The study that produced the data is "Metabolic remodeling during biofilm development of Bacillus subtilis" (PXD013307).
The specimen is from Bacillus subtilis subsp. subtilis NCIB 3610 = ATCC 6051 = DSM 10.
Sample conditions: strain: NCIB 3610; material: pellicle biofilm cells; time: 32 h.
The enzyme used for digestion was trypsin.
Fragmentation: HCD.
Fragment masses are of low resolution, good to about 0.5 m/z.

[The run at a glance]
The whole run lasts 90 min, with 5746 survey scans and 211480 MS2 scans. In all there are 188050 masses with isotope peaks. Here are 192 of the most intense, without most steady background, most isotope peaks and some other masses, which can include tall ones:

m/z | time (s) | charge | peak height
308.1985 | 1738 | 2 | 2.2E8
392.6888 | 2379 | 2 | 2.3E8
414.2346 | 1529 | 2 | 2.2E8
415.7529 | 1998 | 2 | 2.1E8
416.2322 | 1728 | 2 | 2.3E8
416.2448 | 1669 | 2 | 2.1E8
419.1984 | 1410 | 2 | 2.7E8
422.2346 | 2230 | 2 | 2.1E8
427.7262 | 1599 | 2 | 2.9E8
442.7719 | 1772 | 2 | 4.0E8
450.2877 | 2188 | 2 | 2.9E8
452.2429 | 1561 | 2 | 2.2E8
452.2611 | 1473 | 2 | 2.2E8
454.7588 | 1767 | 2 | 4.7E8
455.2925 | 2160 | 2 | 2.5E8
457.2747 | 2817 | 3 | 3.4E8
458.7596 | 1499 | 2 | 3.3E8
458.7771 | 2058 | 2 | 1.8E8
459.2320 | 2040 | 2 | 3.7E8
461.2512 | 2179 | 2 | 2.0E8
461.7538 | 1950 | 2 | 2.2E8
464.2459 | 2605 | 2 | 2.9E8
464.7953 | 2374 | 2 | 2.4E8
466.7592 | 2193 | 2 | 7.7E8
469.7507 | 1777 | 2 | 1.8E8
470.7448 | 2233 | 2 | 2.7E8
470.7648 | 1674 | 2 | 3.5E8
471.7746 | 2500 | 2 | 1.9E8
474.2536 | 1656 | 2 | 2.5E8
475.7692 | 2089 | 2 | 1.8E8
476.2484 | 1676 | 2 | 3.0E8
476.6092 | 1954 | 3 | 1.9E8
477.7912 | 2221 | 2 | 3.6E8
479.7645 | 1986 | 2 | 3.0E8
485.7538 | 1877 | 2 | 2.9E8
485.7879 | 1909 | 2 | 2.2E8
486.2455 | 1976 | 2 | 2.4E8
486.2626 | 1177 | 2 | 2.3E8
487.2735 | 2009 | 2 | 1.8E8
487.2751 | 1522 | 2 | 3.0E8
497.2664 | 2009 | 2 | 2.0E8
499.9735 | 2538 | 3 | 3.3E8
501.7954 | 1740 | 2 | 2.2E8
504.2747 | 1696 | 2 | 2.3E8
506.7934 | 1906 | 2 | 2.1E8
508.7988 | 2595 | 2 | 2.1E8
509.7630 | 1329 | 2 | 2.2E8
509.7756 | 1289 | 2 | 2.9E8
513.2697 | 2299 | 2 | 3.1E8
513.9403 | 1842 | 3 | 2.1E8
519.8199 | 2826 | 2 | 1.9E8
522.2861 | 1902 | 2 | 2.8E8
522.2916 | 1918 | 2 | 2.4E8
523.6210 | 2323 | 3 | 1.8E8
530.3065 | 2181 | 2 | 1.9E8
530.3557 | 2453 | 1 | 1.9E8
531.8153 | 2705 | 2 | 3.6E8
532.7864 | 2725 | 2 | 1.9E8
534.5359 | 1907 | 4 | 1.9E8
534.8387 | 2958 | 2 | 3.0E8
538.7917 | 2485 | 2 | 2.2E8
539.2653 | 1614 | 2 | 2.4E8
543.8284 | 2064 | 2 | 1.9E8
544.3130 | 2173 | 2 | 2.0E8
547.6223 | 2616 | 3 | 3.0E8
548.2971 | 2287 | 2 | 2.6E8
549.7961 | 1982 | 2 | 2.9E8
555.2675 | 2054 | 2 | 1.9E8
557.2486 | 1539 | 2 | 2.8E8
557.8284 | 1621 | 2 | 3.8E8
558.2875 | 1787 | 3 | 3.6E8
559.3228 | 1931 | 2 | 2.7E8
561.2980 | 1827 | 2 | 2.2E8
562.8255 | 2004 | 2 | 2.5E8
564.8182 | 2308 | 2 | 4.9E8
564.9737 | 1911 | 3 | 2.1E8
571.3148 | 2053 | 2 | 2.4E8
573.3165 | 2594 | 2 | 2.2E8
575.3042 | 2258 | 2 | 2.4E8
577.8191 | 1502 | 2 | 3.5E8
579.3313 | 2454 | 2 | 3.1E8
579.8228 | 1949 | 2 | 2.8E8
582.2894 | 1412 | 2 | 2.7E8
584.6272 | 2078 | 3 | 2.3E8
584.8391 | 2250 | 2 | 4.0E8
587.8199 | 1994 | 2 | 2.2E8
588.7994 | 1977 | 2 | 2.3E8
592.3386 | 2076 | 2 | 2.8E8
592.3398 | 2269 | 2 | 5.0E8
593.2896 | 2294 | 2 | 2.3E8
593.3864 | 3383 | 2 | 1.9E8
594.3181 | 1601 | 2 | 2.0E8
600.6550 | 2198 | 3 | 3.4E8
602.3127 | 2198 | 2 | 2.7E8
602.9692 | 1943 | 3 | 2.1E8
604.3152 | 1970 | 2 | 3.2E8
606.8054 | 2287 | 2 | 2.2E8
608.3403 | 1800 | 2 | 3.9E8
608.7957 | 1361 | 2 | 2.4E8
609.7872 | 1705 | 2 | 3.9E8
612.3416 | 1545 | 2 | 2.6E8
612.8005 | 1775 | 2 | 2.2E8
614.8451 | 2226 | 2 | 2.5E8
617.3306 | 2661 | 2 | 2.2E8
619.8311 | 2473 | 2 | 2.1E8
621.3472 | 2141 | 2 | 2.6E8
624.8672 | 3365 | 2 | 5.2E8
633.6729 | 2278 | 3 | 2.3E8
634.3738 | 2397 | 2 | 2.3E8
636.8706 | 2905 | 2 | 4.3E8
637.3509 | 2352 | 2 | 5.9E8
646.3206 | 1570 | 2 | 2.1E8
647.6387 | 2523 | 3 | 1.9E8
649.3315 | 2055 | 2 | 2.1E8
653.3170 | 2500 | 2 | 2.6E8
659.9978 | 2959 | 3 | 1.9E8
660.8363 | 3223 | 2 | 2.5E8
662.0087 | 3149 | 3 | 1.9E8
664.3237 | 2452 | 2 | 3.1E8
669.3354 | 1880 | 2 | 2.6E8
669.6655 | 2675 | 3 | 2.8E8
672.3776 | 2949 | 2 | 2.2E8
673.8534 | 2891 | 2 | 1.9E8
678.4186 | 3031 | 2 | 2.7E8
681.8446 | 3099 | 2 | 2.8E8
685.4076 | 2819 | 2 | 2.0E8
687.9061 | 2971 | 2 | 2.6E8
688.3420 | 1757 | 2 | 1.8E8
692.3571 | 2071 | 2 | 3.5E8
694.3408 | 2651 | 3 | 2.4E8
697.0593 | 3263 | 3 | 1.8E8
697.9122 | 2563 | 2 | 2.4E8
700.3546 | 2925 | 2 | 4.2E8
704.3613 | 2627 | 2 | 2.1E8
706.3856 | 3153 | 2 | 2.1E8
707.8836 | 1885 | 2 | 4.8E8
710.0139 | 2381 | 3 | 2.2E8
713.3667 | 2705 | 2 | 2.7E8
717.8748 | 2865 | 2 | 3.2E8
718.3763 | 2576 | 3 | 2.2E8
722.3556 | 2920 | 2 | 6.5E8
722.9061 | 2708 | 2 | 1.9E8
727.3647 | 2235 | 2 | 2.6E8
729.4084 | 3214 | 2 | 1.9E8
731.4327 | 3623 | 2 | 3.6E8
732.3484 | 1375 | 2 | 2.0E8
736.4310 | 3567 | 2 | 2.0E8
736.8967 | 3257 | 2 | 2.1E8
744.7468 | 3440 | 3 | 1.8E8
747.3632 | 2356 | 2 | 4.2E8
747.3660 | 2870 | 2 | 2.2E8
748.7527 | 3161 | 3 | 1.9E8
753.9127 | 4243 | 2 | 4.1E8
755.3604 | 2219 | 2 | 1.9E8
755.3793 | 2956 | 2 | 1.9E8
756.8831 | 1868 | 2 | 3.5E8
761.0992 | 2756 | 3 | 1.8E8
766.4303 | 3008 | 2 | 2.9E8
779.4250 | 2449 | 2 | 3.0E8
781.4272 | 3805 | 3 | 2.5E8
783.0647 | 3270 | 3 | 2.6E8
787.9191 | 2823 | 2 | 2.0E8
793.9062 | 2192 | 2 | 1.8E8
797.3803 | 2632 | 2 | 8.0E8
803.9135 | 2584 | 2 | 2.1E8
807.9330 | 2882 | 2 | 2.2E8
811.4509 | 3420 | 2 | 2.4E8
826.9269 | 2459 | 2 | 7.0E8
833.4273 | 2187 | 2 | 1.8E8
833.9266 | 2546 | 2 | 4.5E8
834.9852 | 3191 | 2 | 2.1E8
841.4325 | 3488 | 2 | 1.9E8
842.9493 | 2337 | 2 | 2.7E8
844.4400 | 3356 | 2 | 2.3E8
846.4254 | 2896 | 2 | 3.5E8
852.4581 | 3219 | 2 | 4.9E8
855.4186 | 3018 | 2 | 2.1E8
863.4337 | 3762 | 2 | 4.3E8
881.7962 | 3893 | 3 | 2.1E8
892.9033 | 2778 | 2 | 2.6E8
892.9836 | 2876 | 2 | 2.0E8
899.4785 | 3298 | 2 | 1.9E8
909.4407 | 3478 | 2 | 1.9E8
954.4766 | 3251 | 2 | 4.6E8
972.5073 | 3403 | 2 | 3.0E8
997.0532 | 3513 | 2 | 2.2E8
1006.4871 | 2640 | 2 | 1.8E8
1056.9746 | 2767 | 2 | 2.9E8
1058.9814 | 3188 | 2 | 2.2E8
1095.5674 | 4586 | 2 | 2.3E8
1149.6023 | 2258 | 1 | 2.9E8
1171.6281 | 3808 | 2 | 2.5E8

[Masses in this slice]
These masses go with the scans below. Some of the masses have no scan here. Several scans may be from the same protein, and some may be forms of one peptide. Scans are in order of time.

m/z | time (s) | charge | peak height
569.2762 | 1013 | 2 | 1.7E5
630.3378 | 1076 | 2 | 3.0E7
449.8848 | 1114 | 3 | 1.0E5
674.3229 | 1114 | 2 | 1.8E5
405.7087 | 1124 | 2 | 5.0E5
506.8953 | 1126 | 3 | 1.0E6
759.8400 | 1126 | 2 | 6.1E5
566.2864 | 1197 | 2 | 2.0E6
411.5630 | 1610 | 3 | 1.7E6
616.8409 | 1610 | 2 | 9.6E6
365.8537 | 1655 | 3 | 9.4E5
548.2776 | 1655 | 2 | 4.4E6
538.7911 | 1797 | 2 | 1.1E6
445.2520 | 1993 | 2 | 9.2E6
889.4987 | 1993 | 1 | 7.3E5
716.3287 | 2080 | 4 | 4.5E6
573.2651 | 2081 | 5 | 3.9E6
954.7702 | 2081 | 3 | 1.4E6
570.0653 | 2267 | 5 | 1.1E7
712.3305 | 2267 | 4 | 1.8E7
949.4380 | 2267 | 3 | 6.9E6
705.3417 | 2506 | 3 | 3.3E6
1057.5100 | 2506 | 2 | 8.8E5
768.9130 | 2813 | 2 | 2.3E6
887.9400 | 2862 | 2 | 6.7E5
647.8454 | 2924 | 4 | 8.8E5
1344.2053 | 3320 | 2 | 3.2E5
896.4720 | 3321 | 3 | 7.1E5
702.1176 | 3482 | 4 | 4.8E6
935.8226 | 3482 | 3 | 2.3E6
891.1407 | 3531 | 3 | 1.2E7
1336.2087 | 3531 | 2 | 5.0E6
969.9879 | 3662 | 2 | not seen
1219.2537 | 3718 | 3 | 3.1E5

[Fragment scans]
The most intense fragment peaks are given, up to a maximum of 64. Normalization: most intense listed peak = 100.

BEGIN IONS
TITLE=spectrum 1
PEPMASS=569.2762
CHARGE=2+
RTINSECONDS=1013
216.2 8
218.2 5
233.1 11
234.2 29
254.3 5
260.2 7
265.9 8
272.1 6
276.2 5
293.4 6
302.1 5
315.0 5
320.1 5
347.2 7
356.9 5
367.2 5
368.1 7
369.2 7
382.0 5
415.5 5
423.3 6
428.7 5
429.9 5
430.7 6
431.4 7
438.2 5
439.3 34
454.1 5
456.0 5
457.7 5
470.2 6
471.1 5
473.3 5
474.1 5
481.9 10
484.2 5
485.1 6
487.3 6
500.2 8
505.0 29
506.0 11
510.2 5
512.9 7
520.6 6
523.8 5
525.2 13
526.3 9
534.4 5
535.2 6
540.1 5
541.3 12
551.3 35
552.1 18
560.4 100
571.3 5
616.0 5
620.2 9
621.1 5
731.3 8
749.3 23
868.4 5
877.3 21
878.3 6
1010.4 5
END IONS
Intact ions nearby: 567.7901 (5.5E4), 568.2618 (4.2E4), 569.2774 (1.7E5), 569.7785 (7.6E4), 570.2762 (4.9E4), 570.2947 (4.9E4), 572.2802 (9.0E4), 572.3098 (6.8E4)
Peak assignments: 233.1 (a2); 234.2 (y2); 347.2 (y3); 439.3 (y8^2); 500.2 (b4-18); 505.0 (y9^2 or y5); 560.4 (parent-18^2); 620.2 (y6); 731.3 (y7-18); 749.3 (y7); 877.3 (y8); 878.3 (y8 M+1)
Best candidate: EMKEDGTLSK (90%)
Protein: L-cystine-binding protein TcyA (tcyA, P42199)

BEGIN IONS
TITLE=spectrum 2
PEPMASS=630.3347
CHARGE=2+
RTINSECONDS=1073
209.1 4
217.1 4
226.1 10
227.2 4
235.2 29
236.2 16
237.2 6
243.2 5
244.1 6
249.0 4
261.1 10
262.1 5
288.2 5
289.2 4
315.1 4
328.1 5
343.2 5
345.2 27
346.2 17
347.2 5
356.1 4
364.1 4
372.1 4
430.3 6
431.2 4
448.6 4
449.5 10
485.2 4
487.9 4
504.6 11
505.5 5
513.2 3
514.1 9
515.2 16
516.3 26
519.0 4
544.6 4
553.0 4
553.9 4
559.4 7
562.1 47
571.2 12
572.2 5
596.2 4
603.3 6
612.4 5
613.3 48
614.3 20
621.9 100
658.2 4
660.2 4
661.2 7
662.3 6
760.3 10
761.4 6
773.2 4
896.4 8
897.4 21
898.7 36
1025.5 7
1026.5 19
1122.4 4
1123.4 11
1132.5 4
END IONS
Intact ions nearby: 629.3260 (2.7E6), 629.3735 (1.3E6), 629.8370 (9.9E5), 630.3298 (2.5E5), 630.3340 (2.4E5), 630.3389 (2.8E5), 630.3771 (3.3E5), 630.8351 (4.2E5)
Peak assignments: 243.2 (y2-18); 244.1 (y2-17); 261.1 (y2); 603.3 (y5)
Best candidate: KGSGEVVDQVNK (60%)
Protein: L-cystine-binding protein TcyA (tcyA, P42199), if the peptide is right

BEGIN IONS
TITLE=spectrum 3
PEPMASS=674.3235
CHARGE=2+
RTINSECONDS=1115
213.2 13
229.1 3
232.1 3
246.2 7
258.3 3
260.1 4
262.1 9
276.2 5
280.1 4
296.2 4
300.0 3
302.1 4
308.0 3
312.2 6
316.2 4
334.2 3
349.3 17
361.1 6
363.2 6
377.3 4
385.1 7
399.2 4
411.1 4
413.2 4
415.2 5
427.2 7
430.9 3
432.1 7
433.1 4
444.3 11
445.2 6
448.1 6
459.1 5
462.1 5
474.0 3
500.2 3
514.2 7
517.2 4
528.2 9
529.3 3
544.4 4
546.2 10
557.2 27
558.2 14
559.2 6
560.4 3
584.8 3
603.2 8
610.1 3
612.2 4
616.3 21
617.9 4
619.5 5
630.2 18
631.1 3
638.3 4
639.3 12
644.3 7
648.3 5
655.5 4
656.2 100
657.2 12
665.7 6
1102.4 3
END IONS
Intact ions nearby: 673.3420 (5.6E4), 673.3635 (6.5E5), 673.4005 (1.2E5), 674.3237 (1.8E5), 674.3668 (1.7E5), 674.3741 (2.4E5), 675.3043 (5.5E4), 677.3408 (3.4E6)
Peak assignments: 213.2 (b2-17); 229.1 (y2-17); 246.2 (y2); 316.2 (a3); 361.1 (y3); 415.2 (y4-17); 459.1 (b4); 630.2 (y6-18); 631.1 (y6-18 M+1); 648.3 (y6); 1102.4 (b10)
Best candidate: DNNDIKSEADVK (90%)
Protein: L-cystine-binding protein TcyA (tcyA, P42199)

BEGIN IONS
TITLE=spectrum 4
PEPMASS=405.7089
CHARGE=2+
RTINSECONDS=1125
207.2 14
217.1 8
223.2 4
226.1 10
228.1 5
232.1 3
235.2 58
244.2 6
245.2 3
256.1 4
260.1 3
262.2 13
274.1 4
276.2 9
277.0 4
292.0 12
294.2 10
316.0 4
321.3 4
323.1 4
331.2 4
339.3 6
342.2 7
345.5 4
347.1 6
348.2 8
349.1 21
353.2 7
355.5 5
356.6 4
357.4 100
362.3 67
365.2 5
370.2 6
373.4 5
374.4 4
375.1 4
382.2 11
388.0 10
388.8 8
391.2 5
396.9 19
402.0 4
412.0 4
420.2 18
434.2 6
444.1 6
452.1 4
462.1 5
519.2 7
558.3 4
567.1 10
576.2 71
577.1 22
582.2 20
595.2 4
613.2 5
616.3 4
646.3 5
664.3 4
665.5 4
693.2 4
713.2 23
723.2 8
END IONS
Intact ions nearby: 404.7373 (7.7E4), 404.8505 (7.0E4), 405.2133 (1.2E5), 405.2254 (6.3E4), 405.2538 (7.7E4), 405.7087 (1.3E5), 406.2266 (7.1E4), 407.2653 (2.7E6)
Peak assignments: 207.2 (a2); 235.2 (b2); 262.2 (y2); 274.1 (b3-18); 292.0 (b3); 349.1 (y3); 357.4 (y7^2); 391.2 (b4); 396.9 (parent-18^2); 420.2 (y4); 444.1 (b5-18); 462.1 (b5); 519.2 (y5); 558.3 (y6-18); 576.2 (y6); 577.1 (y6 M+1); 646.3 (b7-18); 664.3 (b7); 713.2 (y7)
Best candidate: PHGVASDK (99%)
Protein: Uncharacterized peptidase YqhT (yqhT, P54518)

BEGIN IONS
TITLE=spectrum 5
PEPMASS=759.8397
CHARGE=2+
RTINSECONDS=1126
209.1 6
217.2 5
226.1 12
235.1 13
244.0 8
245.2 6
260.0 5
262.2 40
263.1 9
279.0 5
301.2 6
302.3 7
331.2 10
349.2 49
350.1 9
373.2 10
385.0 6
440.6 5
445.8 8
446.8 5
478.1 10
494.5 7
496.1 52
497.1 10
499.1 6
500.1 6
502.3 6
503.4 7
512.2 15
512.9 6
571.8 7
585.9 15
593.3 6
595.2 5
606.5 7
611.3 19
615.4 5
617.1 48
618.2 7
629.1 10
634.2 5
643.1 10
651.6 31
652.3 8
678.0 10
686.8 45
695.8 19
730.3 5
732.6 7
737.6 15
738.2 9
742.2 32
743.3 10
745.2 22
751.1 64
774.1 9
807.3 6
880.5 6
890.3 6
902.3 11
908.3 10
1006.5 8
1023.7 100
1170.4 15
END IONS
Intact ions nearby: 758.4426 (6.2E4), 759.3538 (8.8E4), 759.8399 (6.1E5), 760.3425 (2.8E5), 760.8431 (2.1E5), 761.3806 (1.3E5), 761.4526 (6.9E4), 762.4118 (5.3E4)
Peak assignments: 217.2 (b2); 244.0 (y2-18); 262.2 (y2); 331.2 (y3-18); 349.2 (y3); 350.1 (y3 M+1); 373.2 (b3); 478.1 (y4-18); 496.1 (y4); 497.1 (y4 M+1); 502.3 (b4); 512.2 (b8^2); 585.9 (b9^2); 593.3 (y5-18); 611.3 (y5); 617.1 (b5); 618.2 (b5 M+1); 651.6 (y10^2); 686.8 (b11^2); 745.2 (b6); 751.1 (parent-18^2); 774.1 (y6); 890.3 (b7-18); 902.3 (y7); 908.3 (b7); 1006.5 (b8-17); 1170.4 (b9)
Best candidate: TDREDKYDFSDK (99%)
Protein: L-cystine-binding protein TcyA (tcyA, P42199)

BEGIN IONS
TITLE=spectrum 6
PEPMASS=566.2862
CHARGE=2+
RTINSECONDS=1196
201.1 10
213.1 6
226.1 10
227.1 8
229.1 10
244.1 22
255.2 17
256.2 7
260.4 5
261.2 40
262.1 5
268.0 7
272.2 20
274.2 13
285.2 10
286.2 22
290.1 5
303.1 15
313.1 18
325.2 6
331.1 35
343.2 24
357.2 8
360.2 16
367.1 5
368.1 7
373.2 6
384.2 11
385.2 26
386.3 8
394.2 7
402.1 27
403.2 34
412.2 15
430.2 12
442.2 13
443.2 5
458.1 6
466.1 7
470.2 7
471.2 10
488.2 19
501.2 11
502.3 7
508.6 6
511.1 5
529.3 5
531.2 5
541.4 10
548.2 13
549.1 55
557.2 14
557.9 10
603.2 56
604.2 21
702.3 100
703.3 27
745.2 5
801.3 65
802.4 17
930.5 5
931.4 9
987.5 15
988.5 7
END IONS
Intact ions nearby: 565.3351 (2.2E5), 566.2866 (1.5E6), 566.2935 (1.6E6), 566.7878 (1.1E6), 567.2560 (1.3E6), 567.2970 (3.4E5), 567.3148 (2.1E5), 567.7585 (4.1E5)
Peak assignments: 244.1 (y2-17); 261.2 (y2); 303.1 (a4); 313.1 (b4-18); 331.1 (b4); 343.2 (y3-17); 360.2 (y3); 402.1 (a5); 412.2 (b5-18); 430.2 (b5); 470.2 (y4-18); 471.2 (y4-17); 488.2 (y4); 501.2 (a6); 511.1 (b6-18); 529.3 (b6); 557.2 (parent-18^2); 603.2 (y5); 604.2 (y5 M+1); 702.3 (y6); 703.3 (y6 M+1); 801.3 (y7); 802.4 (y7 M+1); 930.5 (y8); 987.5 (y9); 988.5 (y9 M+1)
Best candidate: GSGEVVDQVNK (99%)
Protein: L-cystine-binding protein TcyA (tcyA, P42199)

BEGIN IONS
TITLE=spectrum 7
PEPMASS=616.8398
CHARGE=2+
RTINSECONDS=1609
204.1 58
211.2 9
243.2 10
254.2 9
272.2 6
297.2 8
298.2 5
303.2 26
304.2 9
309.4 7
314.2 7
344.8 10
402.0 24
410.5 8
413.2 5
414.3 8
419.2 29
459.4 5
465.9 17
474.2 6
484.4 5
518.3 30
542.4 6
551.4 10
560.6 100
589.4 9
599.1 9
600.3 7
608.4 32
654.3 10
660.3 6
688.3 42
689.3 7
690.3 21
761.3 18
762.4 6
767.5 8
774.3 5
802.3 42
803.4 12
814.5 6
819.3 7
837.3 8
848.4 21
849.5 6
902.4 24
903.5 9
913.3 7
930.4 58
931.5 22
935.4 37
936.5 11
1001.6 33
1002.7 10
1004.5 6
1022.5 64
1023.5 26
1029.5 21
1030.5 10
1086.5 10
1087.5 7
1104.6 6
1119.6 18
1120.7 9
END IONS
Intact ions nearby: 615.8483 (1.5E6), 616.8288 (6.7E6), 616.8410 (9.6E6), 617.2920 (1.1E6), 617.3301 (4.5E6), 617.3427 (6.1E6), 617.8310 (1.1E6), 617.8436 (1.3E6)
Peak assignments: 204.1 (y2); 303.2 (y3); 344.8 (b6^2); 413.2 (y4-18); 414.3 (y4-17); 419.2 (b3); 518.3 (b4); 589.4 (a5); 660.3 (a6); 688.3 (b6); 689.3 (b6 M+1); 802.3 (b7); 803.4 (b7 M+1); 814.5 (y8); 902.4 (a8); 913.3 (b8-17); 930.4 (b8); 931.5 (b8 M+1); 1029.5 (b9); 1030.5 (b9 M+1); 1086.5 (b10); 1087.5 (b10 M+1)
Best candidate: RFDVVANQVGK (99%)
Protein: L-cystine-binding protein TcyA (tcyA, P42199)

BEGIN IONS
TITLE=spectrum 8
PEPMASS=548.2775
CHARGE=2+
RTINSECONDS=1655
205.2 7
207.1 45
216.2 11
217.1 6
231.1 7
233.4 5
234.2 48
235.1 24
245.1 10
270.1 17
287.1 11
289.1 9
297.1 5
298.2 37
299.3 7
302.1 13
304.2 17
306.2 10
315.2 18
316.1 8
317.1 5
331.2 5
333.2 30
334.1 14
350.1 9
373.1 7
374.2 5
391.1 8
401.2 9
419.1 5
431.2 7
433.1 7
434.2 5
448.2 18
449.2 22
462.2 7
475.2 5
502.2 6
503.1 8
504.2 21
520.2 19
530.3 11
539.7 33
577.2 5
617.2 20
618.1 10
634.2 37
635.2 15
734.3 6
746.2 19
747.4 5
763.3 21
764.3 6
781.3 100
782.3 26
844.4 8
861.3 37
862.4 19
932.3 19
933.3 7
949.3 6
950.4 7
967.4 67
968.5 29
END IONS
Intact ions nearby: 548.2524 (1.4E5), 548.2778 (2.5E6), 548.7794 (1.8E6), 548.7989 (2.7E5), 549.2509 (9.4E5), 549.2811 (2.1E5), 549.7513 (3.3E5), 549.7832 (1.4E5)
Peak assignments: 234.2 (y2); 287.1 (a2); 289.1 (y5^2); 297.1 (b2-18); 298.2 (b2-17); 315.2 (b2 or y3-18); 333.2 (y3); 391.1 (y7^2); 431.2 (y4-17); 448.2 (y4); 462.2 (b3); 502.2 (b4-17); 577.2 (y5); 617.2 (y6-17); 618.1 (y6-17 M+1); 634.2 (y6); 635.2 (y6 M+1); 746.2 (b6-17); 747.4 (b6-17 M+1); 763.3 (b6); 781.3 (y7); 782.3 (y7 M+1); 844.4 (b7-18); 932.3 (b8-17); 933.3 (b8-17 M+1); 950.4 (y8-17); 967.4 (y8); 968.5 (y8 M+1)
Best candidate: KWFGEDVSK (99%)
Protein: L-cystine-binding protein TcyA (tcyA, P42199)

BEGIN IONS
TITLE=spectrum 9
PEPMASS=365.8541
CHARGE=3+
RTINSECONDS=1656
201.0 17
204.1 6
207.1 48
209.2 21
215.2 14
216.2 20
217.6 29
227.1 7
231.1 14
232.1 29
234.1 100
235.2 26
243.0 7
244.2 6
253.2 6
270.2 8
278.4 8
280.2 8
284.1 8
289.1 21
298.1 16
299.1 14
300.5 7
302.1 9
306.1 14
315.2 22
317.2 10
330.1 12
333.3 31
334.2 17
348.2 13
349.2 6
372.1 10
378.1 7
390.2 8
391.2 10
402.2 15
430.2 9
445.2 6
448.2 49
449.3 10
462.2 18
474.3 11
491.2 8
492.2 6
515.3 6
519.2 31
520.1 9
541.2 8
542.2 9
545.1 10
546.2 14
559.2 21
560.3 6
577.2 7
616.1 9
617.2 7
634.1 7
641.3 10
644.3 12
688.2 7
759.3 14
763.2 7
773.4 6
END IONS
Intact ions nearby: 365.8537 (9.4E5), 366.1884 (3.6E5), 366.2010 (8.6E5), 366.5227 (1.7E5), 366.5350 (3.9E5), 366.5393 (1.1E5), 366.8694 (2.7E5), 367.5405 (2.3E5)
The same neutral mass as scan 8, in a different charge state and at about the same time. Shared peaks include scan 8's b3, y2, y3, y4, y5, y5^2, y6 and y7^2.
Peak assignments: 234.1 (y2); 289.1 (y5^2); 298.1 (b2-17); 315.2 (b2); 333.3 (y3); 391.2 (y7^2); 445.2 (b3-17); 448.2 (y4); 449.3 (y4 M+1); 462.2 (b3); 519.2 (b4); 520.1 (b4 M+1); 577.2 (y5); 634.1 (y6)
Best candidate: KWFGEDVSK (99%)
Protein: L-cystine-binding protein TcyA (tcyA, P42199)

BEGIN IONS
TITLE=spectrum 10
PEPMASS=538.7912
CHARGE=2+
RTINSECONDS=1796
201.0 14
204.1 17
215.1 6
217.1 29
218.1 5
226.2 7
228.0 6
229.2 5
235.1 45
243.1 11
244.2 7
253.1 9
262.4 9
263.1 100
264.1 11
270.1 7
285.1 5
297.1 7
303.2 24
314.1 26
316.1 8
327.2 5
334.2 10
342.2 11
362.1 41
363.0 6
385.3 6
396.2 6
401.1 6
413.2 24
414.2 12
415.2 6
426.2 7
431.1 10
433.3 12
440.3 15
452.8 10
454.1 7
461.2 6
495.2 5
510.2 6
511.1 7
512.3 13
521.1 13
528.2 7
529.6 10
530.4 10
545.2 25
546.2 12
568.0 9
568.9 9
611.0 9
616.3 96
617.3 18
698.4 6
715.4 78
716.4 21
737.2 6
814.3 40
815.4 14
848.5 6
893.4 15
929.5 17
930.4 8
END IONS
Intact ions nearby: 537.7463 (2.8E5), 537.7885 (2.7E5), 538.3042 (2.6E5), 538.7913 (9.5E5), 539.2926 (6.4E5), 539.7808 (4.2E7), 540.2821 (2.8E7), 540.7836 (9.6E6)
Against scan 7, this peptide measures about 156.10 Da lighter. Shared peaks include that scan's y2, y3 and y8. Moved by the same mass: that scan's b3 to 263.1 (b2 here), b4 to 362.1 (b3 here), b10 to 930.4 (b9 here).
Peak assignments: 204.1 (y2); 235.1 (a2); 263.1 (b2); 285.1 (y3-18); 303.2 (y3); 334.2 (a3); 362.1 (b3); 363.0 (b3 M+1); 413.2 (y4-18); 431.1 (y4); 433.3 (a4); 461.2 (b4); 528.2 (y5-17); 545.2 (y5); 546.2 (y5 M+1); 616.3 (y6); 617.3 (y6 M+1); 698.4 (y7-17); 715.4 (y7); 716.4 (y7 M+1); 814.3 (y8); 815.4 (y8 M+1); 929.5 (y9); 930.4 (b9)
Best candidate: FDVVANQVGK (99%)
Protein: L-cystine-binding protein TcyA (tcyA, P42199)

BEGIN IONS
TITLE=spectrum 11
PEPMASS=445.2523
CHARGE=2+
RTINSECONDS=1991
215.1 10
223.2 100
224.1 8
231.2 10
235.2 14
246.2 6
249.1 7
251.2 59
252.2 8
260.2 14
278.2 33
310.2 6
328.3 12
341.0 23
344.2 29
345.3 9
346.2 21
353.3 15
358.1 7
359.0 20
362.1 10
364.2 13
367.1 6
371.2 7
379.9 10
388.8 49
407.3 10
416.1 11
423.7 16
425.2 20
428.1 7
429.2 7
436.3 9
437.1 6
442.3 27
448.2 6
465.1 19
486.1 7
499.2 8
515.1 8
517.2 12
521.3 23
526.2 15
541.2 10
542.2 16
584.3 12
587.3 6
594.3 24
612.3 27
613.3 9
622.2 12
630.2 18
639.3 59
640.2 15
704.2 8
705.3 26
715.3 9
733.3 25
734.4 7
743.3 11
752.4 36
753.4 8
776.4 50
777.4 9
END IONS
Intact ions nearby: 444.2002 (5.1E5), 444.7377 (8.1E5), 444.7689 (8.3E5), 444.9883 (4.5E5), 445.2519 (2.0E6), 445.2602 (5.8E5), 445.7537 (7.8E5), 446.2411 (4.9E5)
Peak assignments: 223.2 (a2); 251.2 (b2); 278.2 (y2); 346.2 (b3-18); 364.2 (b3); 425.2 (y3); 436.3 (parent-18^2); 448.2 (b4-17); 465.1 (b4); 526.2 (y4); 594.3 (b5-18); 612.3 (b5); 613.3 (b5 M+1); 622.2 (y5-17); 639.3 (y5); 640.2 (y5 M+1); 743.3 (b6); 752.4 (y6); 753.4 (y6 M+1)
Best candidate: HILTFMK (99%)
Protein: Uncharacterized peptidase YqhT (yqhT, P54518)

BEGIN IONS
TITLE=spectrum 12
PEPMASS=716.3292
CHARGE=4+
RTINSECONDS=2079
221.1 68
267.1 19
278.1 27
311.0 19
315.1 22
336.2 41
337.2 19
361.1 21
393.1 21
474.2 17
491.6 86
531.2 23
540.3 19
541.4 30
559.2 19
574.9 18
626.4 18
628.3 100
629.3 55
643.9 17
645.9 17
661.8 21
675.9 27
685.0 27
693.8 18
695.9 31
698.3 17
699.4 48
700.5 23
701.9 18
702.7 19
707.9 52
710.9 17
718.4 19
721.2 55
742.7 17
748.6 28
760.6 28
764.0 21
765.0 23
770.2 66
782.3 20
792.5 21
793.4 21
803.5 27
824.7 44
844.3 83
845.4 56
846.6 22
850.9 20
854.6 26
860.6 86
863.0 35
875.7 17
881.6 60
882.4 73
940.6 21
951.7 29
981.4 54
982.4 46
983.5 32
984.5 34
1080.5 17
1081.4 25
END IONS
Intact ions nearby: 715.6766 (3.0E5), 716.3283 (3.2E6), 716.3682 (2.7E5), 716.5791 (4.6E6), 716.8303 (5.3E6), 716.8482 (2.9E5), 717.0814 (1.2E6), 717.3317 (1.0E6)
Peak assignments: 221.1 (b2); 278.1 (b3); 361.1 (y3); 393.1 (b4); 474.2 (y4); 531.2 (y5); 628.3 (y6); 629.3 (y6 M+1); 701.9 (y20^3); 764.0 (y14^2); 792.5 (y15^2); 844.3 (y8); 845.4 (y8 M+1); 881.6 (y25^3); 981.4 (y9); 984.5 (b9); 1080.5 (y10 or y21^2)
Best candidate: GYGDYFGHSTGHGLGM(+15.99)EVHESPGLSVR (99%)
Protein: Uncharacterized peptidase YqhT (yqhT, P54518)

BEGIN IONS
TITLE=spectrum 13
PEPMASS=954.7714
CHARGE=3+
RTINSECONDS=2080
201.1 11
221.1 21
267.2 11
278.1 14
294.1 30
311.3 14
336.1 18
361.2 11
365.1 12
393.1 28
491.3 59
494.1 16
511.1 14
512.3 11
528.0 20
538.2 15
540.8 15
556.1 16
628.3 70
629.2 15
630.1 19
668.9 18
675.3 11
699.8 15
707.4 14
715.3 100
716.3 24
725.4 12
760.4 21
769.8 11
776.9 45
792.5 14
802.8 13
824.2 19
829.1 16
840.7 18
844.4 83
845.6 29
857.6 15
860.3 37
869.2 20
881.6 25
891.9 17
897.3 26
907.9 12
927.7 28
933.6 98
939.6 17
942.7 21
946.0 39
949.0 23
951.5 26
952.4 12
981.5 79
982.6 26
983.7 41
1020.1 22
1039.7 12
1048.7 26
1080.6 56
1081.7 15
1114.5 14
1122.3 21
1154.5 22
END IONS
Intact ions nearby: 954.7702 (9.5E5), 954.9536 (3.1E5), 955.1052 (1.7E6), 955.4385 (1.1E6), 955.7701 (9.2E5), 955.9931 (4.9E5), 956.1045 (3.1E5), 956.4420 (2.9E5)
Same neutral mass as scan 12, in a different charge state and at about the same time. Shared peaks include that scan's b2, b3, b4, y3, y6, y8, y9 and y15^2.
Peak assignments: 221.1 (b2); 278.1 (b3); 361.2 (y3); 393.1 (b4); 491.3 (y9^2); 538.2 (b5-18); 540.8 (y10^2); 628.3 (y6); 629.2 (y6 M+1); 668.9 (b13^2); 675.3 (a6); 707.4 (y13^2); 715.3 (y7); 716.3 (y7 M+1); 725.4 (b14^2); 792.5 (y15^2); 844.4 (y8); 845.6 (y8 M+1); 891.9 (b17^2); 897.3 (b8); 949.0 (parent-18^3); 981.5 (y9); 982.6 (y9 M+1); 983.7 (y19^2); 1080.6 (y10); 1081.7 (y10 M+1); 1114.5 (a11)
Best candidate: GYGDYFGHSTGHGLGM(+15.99)EVHESPGLSVR (99%)
Protein: Uncharacterized peptidase YqhT (yqhT, P54518)

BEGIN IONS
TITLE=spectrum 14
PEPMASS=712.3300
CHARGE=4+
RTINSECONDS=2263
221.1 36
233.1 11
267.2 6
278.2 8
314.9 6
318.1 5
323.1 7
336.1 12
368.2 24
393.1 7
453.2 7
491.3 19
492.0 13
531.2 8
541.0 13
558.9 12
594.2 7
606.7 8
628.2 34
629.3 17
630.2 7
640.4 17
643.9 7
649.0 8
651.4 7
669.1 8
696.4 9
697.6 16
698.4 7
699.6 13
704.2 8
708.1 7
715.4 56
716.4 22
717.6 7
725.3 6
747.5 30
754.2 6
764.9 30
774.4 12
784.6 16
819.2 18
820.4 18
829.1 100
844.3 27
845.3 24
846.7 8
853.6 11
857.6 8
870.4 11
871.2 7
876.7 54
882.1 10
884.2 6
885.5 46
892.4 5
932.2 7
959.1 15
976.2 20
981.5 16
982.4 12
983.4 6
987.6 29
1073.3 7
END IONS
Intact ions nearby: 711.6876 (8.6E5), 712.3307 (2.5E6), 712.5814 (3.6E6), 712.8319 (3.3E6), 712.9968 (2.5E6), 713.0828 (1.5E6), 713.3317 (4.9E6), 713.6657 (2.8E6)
Compared with scan 12, the neutral mass is about 16.00 Da lighter. Recurring here: scan 12's b2, b3, b4, y5, y6, y8 and y9. Moved by the same mass, divided by the ion's charge: that scan's y15^2 to 784.6, y20^3 to 696.4.
Peak assignments: 221.1 (b2); 278.2 (b3); 314.9 (y6^2); 393.1 (b4); 491.3 (y9^2); 531.2 (y5); 541.0 (y10^2); 628.2 (y6); 629.3 (y6 M+1); 640.4 (b12^2); 669.1 (b13^2); 696.4 (y20^3); 699.6 (y13^2); 715.4 (y7); 716.4 (y7 M+1); 725.3 (b14^2); 784.6 (y15^2); 819.2 (b16^2); 844.3 (y8); 932.2 (y18^2); 981.5 (y9); 982.4 (y9 M+1)
Best candidate: GYGDYFGHSTGHGLGMEVHESPGLSVR (99%)
Protein: Uncharacterized peptidase YqhT (yqhT, P54518)

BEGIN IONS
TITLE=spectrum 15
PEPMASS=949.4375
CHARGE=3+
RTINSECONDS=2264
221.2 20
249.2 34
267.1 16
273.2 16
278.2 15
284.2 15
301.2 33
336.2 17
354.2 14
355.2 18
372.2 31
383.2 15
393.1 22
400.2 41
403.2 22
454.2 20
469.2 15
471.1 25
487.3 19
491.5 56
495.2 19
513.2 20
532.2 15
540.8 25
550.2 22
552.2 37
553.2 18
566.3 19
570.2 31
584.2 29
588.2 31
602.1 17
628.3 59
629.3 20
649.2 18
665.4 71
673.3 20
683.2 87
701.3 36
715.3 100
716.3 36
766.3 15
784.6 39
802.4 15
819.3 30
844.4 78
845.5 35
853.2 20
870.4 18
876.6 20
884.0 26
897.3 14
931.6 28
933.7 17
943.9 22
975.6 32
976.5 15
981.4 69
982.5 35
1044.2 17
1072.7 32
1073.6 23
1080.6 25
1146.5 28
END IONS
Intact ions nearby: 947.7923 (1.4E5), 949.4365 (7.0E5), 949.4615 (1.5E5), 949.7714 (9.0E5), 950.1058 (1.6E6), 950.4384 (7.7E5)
The same neutral mass as scan 14, at another charge and at about the same time. Shared peaks include scan 14's b4, b16^2, y6, y7, y8, y9, y9^2 and y15^2.
Peak assignments: 221.2 (b2); 278.2 (b3); 393.1 (b4); 491.5 (y9^2); 513.2 (y5-18); 540.8 (y10^2 or b16-18^3); 588.2 (y17^3); 628.3 (y6); 629.3 (y6 M+1); 715.3 (y7); 716.3 (y7 M+1); 784.6 (y15^2); 819.3 (b16^2); 844.4 (y8); 845.5 (y8 M+1); 853.2 (y16^2); 884.0 (b17^2); 897.3 (b8); 933.7 (b18^2); 975.6 (y19^2); 981.4 (y9); 982.5 (y9 M+1); 1044.2 (y20^2); 1072.7 (y21^2); 1080.6 (y10); 1146.5 (y22^2)
Best candidate: GYGDYFGHSTGHGLGMEVHESPGLSVR (99%)
Protein: Uncharacterized peptidase YqhT (yqhT, P54518)

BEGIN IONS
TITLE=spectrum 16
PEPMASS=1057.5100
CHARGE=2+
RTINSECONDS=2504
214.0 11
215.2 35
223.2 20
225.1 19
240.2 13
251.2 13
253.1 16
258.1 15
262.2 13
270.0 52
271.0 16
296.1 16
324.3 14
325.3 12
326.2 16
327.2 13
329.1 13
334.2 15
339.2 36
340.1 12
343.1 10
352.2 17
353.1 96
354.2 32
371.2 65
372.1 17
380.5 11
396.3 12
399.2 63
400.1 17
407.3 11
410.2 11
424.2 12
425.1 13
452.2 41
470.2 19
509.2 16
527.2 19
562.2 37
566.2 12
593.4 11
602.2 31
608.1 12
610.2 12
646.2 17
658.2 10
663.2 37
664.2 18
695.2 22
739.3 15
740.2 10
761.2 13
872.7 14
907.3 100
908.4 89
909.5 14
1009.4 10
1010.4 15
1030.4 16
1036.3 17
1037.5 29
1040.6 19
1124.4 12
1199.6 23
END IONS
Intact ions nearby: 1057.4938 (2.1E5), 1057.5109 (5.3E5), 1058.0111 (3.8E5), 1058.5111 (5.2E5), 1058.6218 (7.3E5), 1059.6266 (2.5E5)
Peak assignments: 262.2 (y2); 270.0 (b3); 343.1 (a4); 353.1 (b4-18); 354.2 (b4-18 M+1); 371.2 (b4); 372.1 (b4 M+1); 399.2 (y3); 400.1 (y3 M+1); 452.2 (b5-18); 470.2 (b5); 509.2 (b6-18); 527.2 (b6); 562.2 (y4); 646.2 (y5-17); 663.2 (y5); 664.2 (y5 M+1); 739.3 (b8-18); 907.3 (y7); 1036.3 (y8); 1199.6 (y9)
Best candidate: GVLTVGTEGTYEPFTYHDK (99%)
Protein: L-cystine-binding protein TcyA (tcyA, P42199)

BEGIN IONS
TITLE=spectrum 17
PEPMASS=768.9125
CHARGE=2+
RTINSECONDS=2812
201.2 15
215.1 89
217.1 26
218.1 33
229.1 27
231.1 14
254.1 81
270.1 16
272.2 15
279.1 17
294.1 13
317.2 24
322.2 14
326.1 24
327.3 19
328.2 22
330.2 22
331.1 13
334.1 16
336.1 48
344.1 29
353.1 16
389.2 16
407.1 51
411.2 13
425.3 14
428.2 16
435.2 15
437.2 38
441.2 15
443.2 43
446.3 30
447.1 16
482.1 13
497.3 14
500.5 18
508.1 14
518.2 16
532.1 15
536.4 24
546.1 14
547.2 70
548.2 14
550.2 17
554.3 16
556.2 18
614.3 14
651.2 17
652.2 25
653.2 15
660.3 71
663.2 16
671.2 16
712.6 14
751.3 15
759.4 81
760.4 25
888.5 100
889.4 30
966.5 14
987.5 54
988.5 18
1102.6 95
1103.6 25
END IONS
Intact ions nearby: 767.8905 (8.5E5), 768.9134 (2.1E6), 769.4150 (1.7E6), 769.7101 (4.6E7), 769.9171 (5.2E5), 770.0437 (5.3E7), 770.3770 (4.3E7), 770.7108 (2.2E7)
Peak assignments: 215.1 (b2); 218.1 (y2); 254.1 (b3-18); 272.2 (b3); 317.2 (y3); 407.1 (a4); 435.2 (b4); 446.3 (y4); 547.2 (y5); 548.2 (y5 M+1); 550.2 (b5); 660.3 (y6); 759.4 (y7); 760.4 (y7 M+1); 888.5 (y8); 889.4 (y8 M+1); 987.5 (y9); 988.5 (y9 M+1); 1102.6 (y10); 1103.6 (y10 M+1)
Best candidate: LTGYDVEVITEVAK (99%)
Protein: L-cystine-binding protein TcyA (tcyA, P42199)

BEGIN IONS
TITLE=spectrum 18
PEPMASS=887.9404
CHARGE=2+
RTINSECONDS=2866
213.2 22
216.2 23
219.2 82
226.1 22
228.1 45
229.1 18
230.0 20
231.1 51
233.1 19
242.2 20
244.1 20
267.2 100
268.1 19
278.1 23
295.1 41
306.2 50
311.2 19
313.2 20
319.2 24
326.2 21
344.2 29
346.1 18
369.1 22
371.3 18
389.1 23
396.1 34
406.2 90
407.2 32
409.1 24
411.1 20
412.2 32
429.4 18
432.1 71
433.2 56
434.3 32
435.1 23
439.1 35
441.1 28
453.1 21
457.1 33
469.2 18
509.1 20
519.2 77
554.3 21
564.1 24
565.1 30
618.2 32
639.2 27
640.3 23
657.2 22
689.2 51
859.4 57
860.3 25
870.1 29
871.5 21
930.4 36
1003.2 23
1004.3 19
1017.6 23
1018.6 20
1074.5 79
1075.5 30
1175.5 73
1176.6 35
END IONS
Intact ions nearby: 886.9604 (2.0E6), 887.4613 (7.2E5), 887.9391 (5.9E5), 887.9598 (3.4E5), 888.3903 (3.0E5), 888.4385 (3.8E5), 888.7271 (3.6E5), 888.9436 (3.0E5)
Peak assignments: 244.1 (y2-18); 267.2 (a2); 295.1 (b2); 389.1 (y4-17); 396.1 (b3); 406.2 (y4); 407.2 (y4 M+1); 453.1 (b4); 509.1 (y11^2); 519.2 (y5); 618.2 (y6); 689.2 (y7); 859.4 (y9); 860.3 (y9 M+1); 930.4 (y10); 1074.5 (y12); 1075.5 (y12 M+1); 1175.5 (y13); 1176.6 (y13 M+1)
Best candidate: YMTGFTGSAGLAVISGDK (99%)
Protein: Uncharacterized peptidase YqhT (yqhT, P54518)

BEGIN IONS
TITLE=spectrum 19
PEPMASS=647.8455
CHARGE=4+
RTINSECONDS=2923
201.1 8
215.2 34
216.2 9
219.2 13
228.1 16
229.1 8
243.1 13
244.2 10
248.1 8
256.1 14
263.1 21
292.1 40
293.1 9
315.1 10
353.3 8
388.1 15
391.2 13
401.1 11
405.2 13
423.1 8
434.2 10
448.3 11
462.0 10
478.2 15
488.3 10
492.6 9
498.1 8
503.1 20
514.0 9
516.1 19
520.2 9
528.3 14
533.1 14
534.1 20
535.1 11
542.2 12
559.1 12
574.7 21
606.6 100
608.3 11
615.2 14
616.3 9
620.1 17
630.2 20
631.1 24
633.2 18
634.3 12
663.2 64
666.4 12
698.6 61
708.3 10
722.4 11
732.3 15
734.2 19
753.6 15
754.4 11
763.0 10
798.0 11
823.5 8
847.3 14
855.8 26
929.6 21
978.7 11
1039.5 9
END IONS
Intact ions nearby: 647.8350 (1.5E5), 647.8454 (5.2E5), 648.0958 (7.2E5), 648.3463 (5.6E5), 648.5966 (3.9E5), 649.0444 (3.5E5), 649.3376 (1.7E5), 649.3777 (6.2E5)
Peak assignments: 215.2 (a2); 243.1 (b2); 388.1 (b3-18); 516.1 (b4-18); 534.1 (b4); 606.6 (y12^2); 615.2 (b5-18); 633.2 (b5); 663.2 (y13^2); 698.6 (y14^2); 732.3 (b6); 734.2 (y7); 798.0 (y16^2); 847.3 (y8); 855.8 (y17^2); 978.7 (y19^2)
Best candidate: EIYQVVFDAQALGVAHIKPGM(+15.99)TGK (99%)
Protein: Uncharacterized peptidase YqhT (yqhT, P54518)

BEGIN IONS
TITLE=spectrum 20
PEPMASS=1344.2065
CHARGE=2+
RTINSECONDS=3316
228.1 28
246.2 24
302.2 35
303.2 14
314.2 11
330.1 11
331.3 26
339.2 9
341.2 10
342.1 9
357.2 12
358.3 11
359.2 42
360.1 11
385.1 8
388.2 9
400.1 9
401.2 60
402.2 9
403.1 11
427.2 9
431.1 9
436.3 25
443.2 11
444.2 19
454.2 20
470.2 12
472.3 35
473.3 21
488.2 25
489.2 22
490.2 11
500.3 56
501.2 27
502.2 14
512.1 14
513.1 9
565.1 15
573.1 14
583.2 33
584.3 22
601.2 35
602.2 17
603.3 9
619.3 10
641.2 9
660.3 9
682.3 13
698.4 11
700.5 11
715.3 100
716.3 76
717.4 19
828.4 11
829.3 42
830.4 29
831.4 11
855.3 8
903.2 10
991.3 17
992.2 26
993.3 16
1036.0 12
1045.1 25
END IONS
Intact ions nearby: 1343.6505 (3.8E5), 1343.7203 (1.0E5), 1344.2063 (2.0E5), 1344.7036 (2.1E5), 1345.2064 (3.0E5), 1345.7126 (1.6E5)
Peak assignments: 228.1 (b3-18); 246.2 (b3); 314.2 (y3-17); 331.3 (y3); 341.2 (b4-18); 359.2 (b4); 360.1 (b4 M+1); 388.2 (y4); 444.2 (a5); 454.2 (b5-18); 472.3 (b5); 601.2 (b6); 602.2 (b6 M+1); 698.4 (b7); 715.3 (y7); 828.4 (y8)
Best candidate: SSAILEPGM(+15.99)VVTVEPGIYIPETGGVR (90%)
Protein: Uncharacterized peptidase YqhT (yqhT, P54518)

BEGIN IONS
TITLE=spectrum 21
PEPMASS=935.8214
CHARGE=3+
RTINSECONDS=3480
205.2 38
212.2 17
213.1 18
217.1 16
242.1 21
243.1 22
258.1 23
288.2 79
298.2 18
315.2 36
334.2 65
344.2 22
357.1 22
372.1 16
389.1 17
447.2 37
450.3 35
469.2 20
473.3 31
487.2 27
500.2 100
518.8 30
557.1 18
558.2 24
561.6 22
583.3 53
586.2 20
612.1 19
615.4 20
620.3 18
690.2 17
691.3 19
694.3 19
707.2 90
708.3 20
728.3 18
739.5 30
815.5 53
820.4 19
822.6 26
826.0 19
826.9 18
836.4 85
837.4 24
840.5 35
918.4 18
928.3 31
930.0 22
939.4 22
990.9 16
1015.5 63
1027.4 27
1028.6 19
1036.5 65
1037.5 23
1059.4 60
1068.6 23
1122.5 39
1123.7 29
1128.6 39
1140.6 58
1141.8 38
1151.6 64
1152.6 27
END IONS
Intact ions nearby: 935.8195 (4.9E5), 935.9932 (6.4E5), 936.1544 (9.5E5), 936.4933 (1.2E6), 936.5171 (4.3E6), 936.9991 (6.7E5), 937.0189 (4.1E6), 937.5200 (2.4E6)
Peak assignments: 205.2 (b2); 334.2 (b3); 447.2 (b4); 473.3 (y4); 620.3 (y5); 691.3 (b13^2); 836.4 (y7); 837.4 (y7 M+1); 918.4 (y8-17); 930.0 (parent-18^3); 990.9 (y19^2); 1027.4 (b10); 1036.5 (y9); 1037.5 (y9 M+1); 1059.4 (y20^2); 1122.5 (b11-18); 1140.6 (b11); 1141.8 (b11 M+1); 1151.6 (y10); 1152.6 (y10 M+1)
Best candidate: GFEIIEHGGSLIQTTADTVESFGIKR (99%)
Protein: Uncharacterized peptidase YqhT (yqhT, P54518)

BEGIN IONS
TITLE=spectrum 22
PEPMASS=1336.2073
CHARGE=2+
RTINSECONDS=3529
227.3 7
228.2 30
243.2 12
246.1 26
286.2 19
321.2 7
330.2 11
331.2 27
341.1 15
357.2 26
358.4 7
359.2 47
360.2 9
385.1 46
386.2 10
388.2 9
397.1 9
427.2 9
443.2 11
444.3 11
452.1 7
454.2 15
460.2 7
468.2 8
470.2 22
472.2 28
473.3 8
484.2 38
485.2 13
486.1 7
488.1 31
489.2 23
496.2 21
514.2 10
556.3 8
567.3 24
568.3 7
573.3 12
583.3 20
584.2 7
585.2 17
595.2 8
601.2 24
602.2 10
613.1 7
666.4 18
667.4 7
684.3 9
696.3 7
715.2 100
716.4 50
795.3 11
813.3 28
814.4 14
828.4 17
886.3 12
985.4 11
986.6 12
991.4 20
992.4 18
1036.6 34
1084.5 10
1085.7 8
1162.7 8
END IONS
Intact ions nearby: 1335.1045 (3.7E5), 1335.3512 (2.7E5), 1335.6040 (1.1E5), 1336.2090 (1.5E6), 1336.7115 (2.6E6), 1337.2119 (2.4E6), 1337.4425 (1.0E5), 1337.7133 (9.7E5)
Relative to scan 20, this peptide measures about 16.00 Da lighter. Recurring here: scan 20's b3, b4, b5, b6, y3, y4, y7 and y8.
Peak assignments: 246.1 (b3); 331.2 (y3); 341.1 (b4-18); 359.2 (b4); 360.2 (b4 M+1); 388.2 (y4); 444.3 (a5); 454.2 (b5-18); 472.2 (b5); 473.3 (b5 M+1); 489.2 (y5); 573.3 (a6); 583.3 (b6-18); 601.2 (b6); 602.2 (b6 M+1); 715.2 (y7); 716.4 (y7 M+1); 828.4 (y8); 886.3 (b9); 985.4 (b10); 991.4 (y9); 1084.5 (b11); 1085.7 (b11 M+1)
Best candidate: SSAILEPGMVVTVEPGIYIPETGGVR (99%)
Protein: Uncharacterized peptidase YqhT (yqhT, P54518)

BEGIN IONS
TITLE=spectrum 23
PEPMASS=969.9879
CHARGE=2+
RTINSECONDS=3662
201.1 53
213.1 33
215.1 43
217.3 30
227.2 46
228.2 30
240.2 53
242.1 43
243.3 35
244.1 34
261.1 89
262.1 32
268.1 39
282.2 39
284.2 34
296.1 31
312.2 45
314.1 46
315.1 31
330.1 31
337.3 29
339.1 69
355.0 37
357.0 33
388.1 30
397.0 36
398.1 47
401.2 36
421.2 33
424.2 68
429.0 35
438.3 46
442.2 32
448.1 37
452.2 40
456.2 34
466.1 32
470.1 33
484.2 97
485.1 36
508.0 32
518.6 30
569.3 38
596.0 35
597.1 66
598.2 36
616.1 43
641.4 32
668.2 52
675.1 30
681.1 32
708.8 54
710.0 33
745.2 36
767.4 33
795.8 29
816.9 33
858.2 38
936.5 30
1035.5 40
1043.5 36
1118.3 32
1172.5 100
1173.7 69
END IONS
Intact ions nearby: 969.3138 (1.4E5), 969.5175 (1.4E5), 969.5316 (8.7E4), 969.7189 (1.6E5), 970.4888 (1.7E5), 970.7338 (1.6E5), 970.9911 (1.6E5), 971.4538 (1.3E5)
Peak assignments: 268.1 (b3); 355.0 (b4); 466.1 (b5-18); 484.2 (b5); 485.1 (b5 M+1); 597.1 (b6); 616.1 (y4); 668.2 (b7); 745.2 (y5); 767.4 (b8); 858.2 (y6); 1172.5 (y9); 1173.7 (y9 M+1)
Best candidate: PGISEIAVANELEFYMR (99%)
Protein: Uncharacterized peptidase YqhT (yqhT, P54518)

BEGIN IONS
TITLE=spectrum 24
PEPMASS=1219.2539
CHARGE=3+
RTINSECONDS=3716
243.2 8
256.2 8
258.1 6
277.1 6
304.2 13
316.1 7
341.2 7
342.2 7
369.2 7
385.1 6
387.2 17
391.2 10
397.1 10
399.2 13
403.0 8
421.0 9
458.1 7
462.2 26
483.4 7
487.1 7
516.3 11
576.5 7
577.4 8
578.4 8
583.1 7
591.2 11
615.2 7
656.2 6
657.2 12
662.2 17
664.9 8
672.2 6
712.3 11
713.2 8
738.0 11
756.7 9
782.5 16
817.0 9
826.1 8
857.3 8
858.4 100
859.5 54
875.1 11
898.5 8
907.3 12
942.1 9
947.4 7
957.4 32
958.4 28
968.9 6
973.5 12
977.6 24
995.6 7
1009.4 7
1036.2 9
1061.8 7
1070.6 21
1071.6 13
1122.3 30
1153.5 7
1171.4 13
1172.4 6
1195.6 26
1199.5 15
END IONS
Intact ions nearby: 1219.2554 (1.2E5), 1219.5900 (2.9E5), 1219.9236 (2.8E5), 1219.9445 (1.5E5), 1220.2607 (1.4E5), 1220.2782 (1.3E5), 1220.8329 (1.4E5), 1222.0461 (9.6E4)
Peak assignments: 258.1 (y2-18); 462.2 (y4); 591.2 (y5); 662.2 (y6); 672.2 (b6-17); 858.4 (y8); 859.5 (y8 M+1); 907.3 (b8); 942.1 (b17-18^2); 957.4 (y9); 1036.2 (b19^2); 1070.6 (y10); 1071.6 (y10 M+1); 1153.5 (b10-18); 1171.4 (b10); 1172.4 (b10 M+1); 1199.5 (y11)
Best candidate: LGFEQNSMTYGTYASYSAVISDAELVPVAESVEK (90%)
Protein: Uncharacterized peptidase YqhT (yqhT, P54518)

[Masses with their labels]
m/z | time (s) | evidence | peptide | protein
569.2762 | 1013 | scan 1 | EMKEDGTLSK | tcyA
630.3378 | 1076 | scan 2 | KGSGEVVDQVNK (uncertain) | tcyA, if the peptide is right
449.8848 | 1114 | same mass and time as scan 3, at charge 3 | DNNDIKSEADVK | tcyA
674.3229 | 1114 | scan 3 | DNNDIKSEADVK | tcyA
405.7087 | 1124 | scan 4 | PHGVASDK | yqhT
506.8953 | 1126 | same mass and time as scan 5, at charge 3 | TDREDKYDFSDK | tcyA
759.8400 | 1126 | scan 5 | TDREDKYDFSDK | tcyA
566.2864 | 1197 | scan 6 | GSGEVVDQVNK | tcyA
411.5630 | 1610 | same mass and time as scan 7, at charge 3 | RFDVVANQVGK | tcyA
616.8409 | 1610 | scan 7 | RFDVVANQVGK | tcyA
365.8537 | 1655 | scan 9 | KWFGEDVSK | tcyA
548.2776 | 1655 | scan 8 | KWFGEDVSK | tcyA
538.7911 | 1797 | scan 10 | FDVVANQVGK | tcyA
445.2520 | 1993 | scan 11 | HILTFMK | yqhT
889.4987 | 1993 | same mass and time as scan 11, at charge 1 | HILTFMK | yqhT
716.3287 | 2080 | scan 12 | GYGDYFGHSTGHGLGM(+15.99)EVHESPGLSVR | yqhT
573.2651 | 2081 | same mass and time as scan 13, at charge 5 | GYGDYFGHSTGHGLGM(+15.99)EVHESPGLSVR | yqhT
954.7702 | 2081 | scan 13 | GYGDYFGHSTGHGLGM(+15.99)EVHESPGLSVR | yqhT
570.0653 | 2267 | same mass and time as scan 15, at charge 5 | GYGDYFGHSTGHGLGMEVHESPGLSVR | yqhT
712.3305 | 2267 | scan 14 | GYGDYFGHSTGHGLGMEVHESPGLSVR | yqhT
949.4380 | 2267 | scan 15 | GYGDYFGHSTGHGLGMEVHESPGLSVR | yqhT
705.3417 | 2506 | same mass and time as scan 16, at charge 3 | GVLTVGTEGTYEPFTYHDK | tcyA
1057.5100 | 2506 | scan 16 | GVLTVGTEGTYEPFTYHDK | tcyA
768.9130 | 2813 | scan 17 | LTGYDVEVITEVAK | tcyA
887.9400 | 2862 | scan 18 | YMTGFTGSAGLAVISGDK | yqhT
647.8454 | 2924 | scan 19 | EIYQVVFDAQALGVAHIKPGM(+15.99)TGK | yqhT
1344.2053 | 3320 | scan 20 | SSAILEPGM(+15.99)VVTVEPGIYIPETGGVR | yqhT
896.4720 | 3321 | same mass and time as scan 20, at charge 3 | SSAILEPGM(+15.99)VVTVEPGIYIPETGGVR | yqhT
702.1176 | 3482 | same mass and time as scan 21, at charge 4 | GFEIIEHGGSLIQTTADTVESFGIKR | yqhT
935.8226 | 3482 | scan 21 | GFEIIEHGGSLIQTTADTVESFGIKR | yqhT
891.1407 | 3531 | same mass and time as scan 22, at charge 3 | SSAILEPGMVVTVEPGIYIPETGGVR | yqhT
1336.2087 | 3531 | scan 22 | SSAILEPGMVVTVEPGIYIPETGGVR | yqhT
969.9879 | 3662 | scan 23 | PGISEIAVANELEFYMR | yqhT
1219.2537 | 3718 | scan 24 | LGFEQNSMTYGTYASYSAVISDAELVPVAESVEK | yqhT

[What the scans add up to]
- Scans 1, 3, 5, 6, 7, 8, 9, 10, 16 and 17: 9 peptides of L-cystine-binding protein TcyA (tcyA, P42199). These scans cover residues 45-63, 68-81, 105-127, 140-151, 233-243, 247-256 and 260-268 of its 268 residues. Scan 2 may belong here too.
- Scans 4, 11, 12, 13, 14, 15, 18, 19, 20, 21, 22, 23 and 24: 9 peptides of Uncharacterized peptidase YqhT (yqhT, P54518). These scans cover residues 28-45, 64-123, 149-172, 194-201, 239-262 and 276-328 of its 353 residues.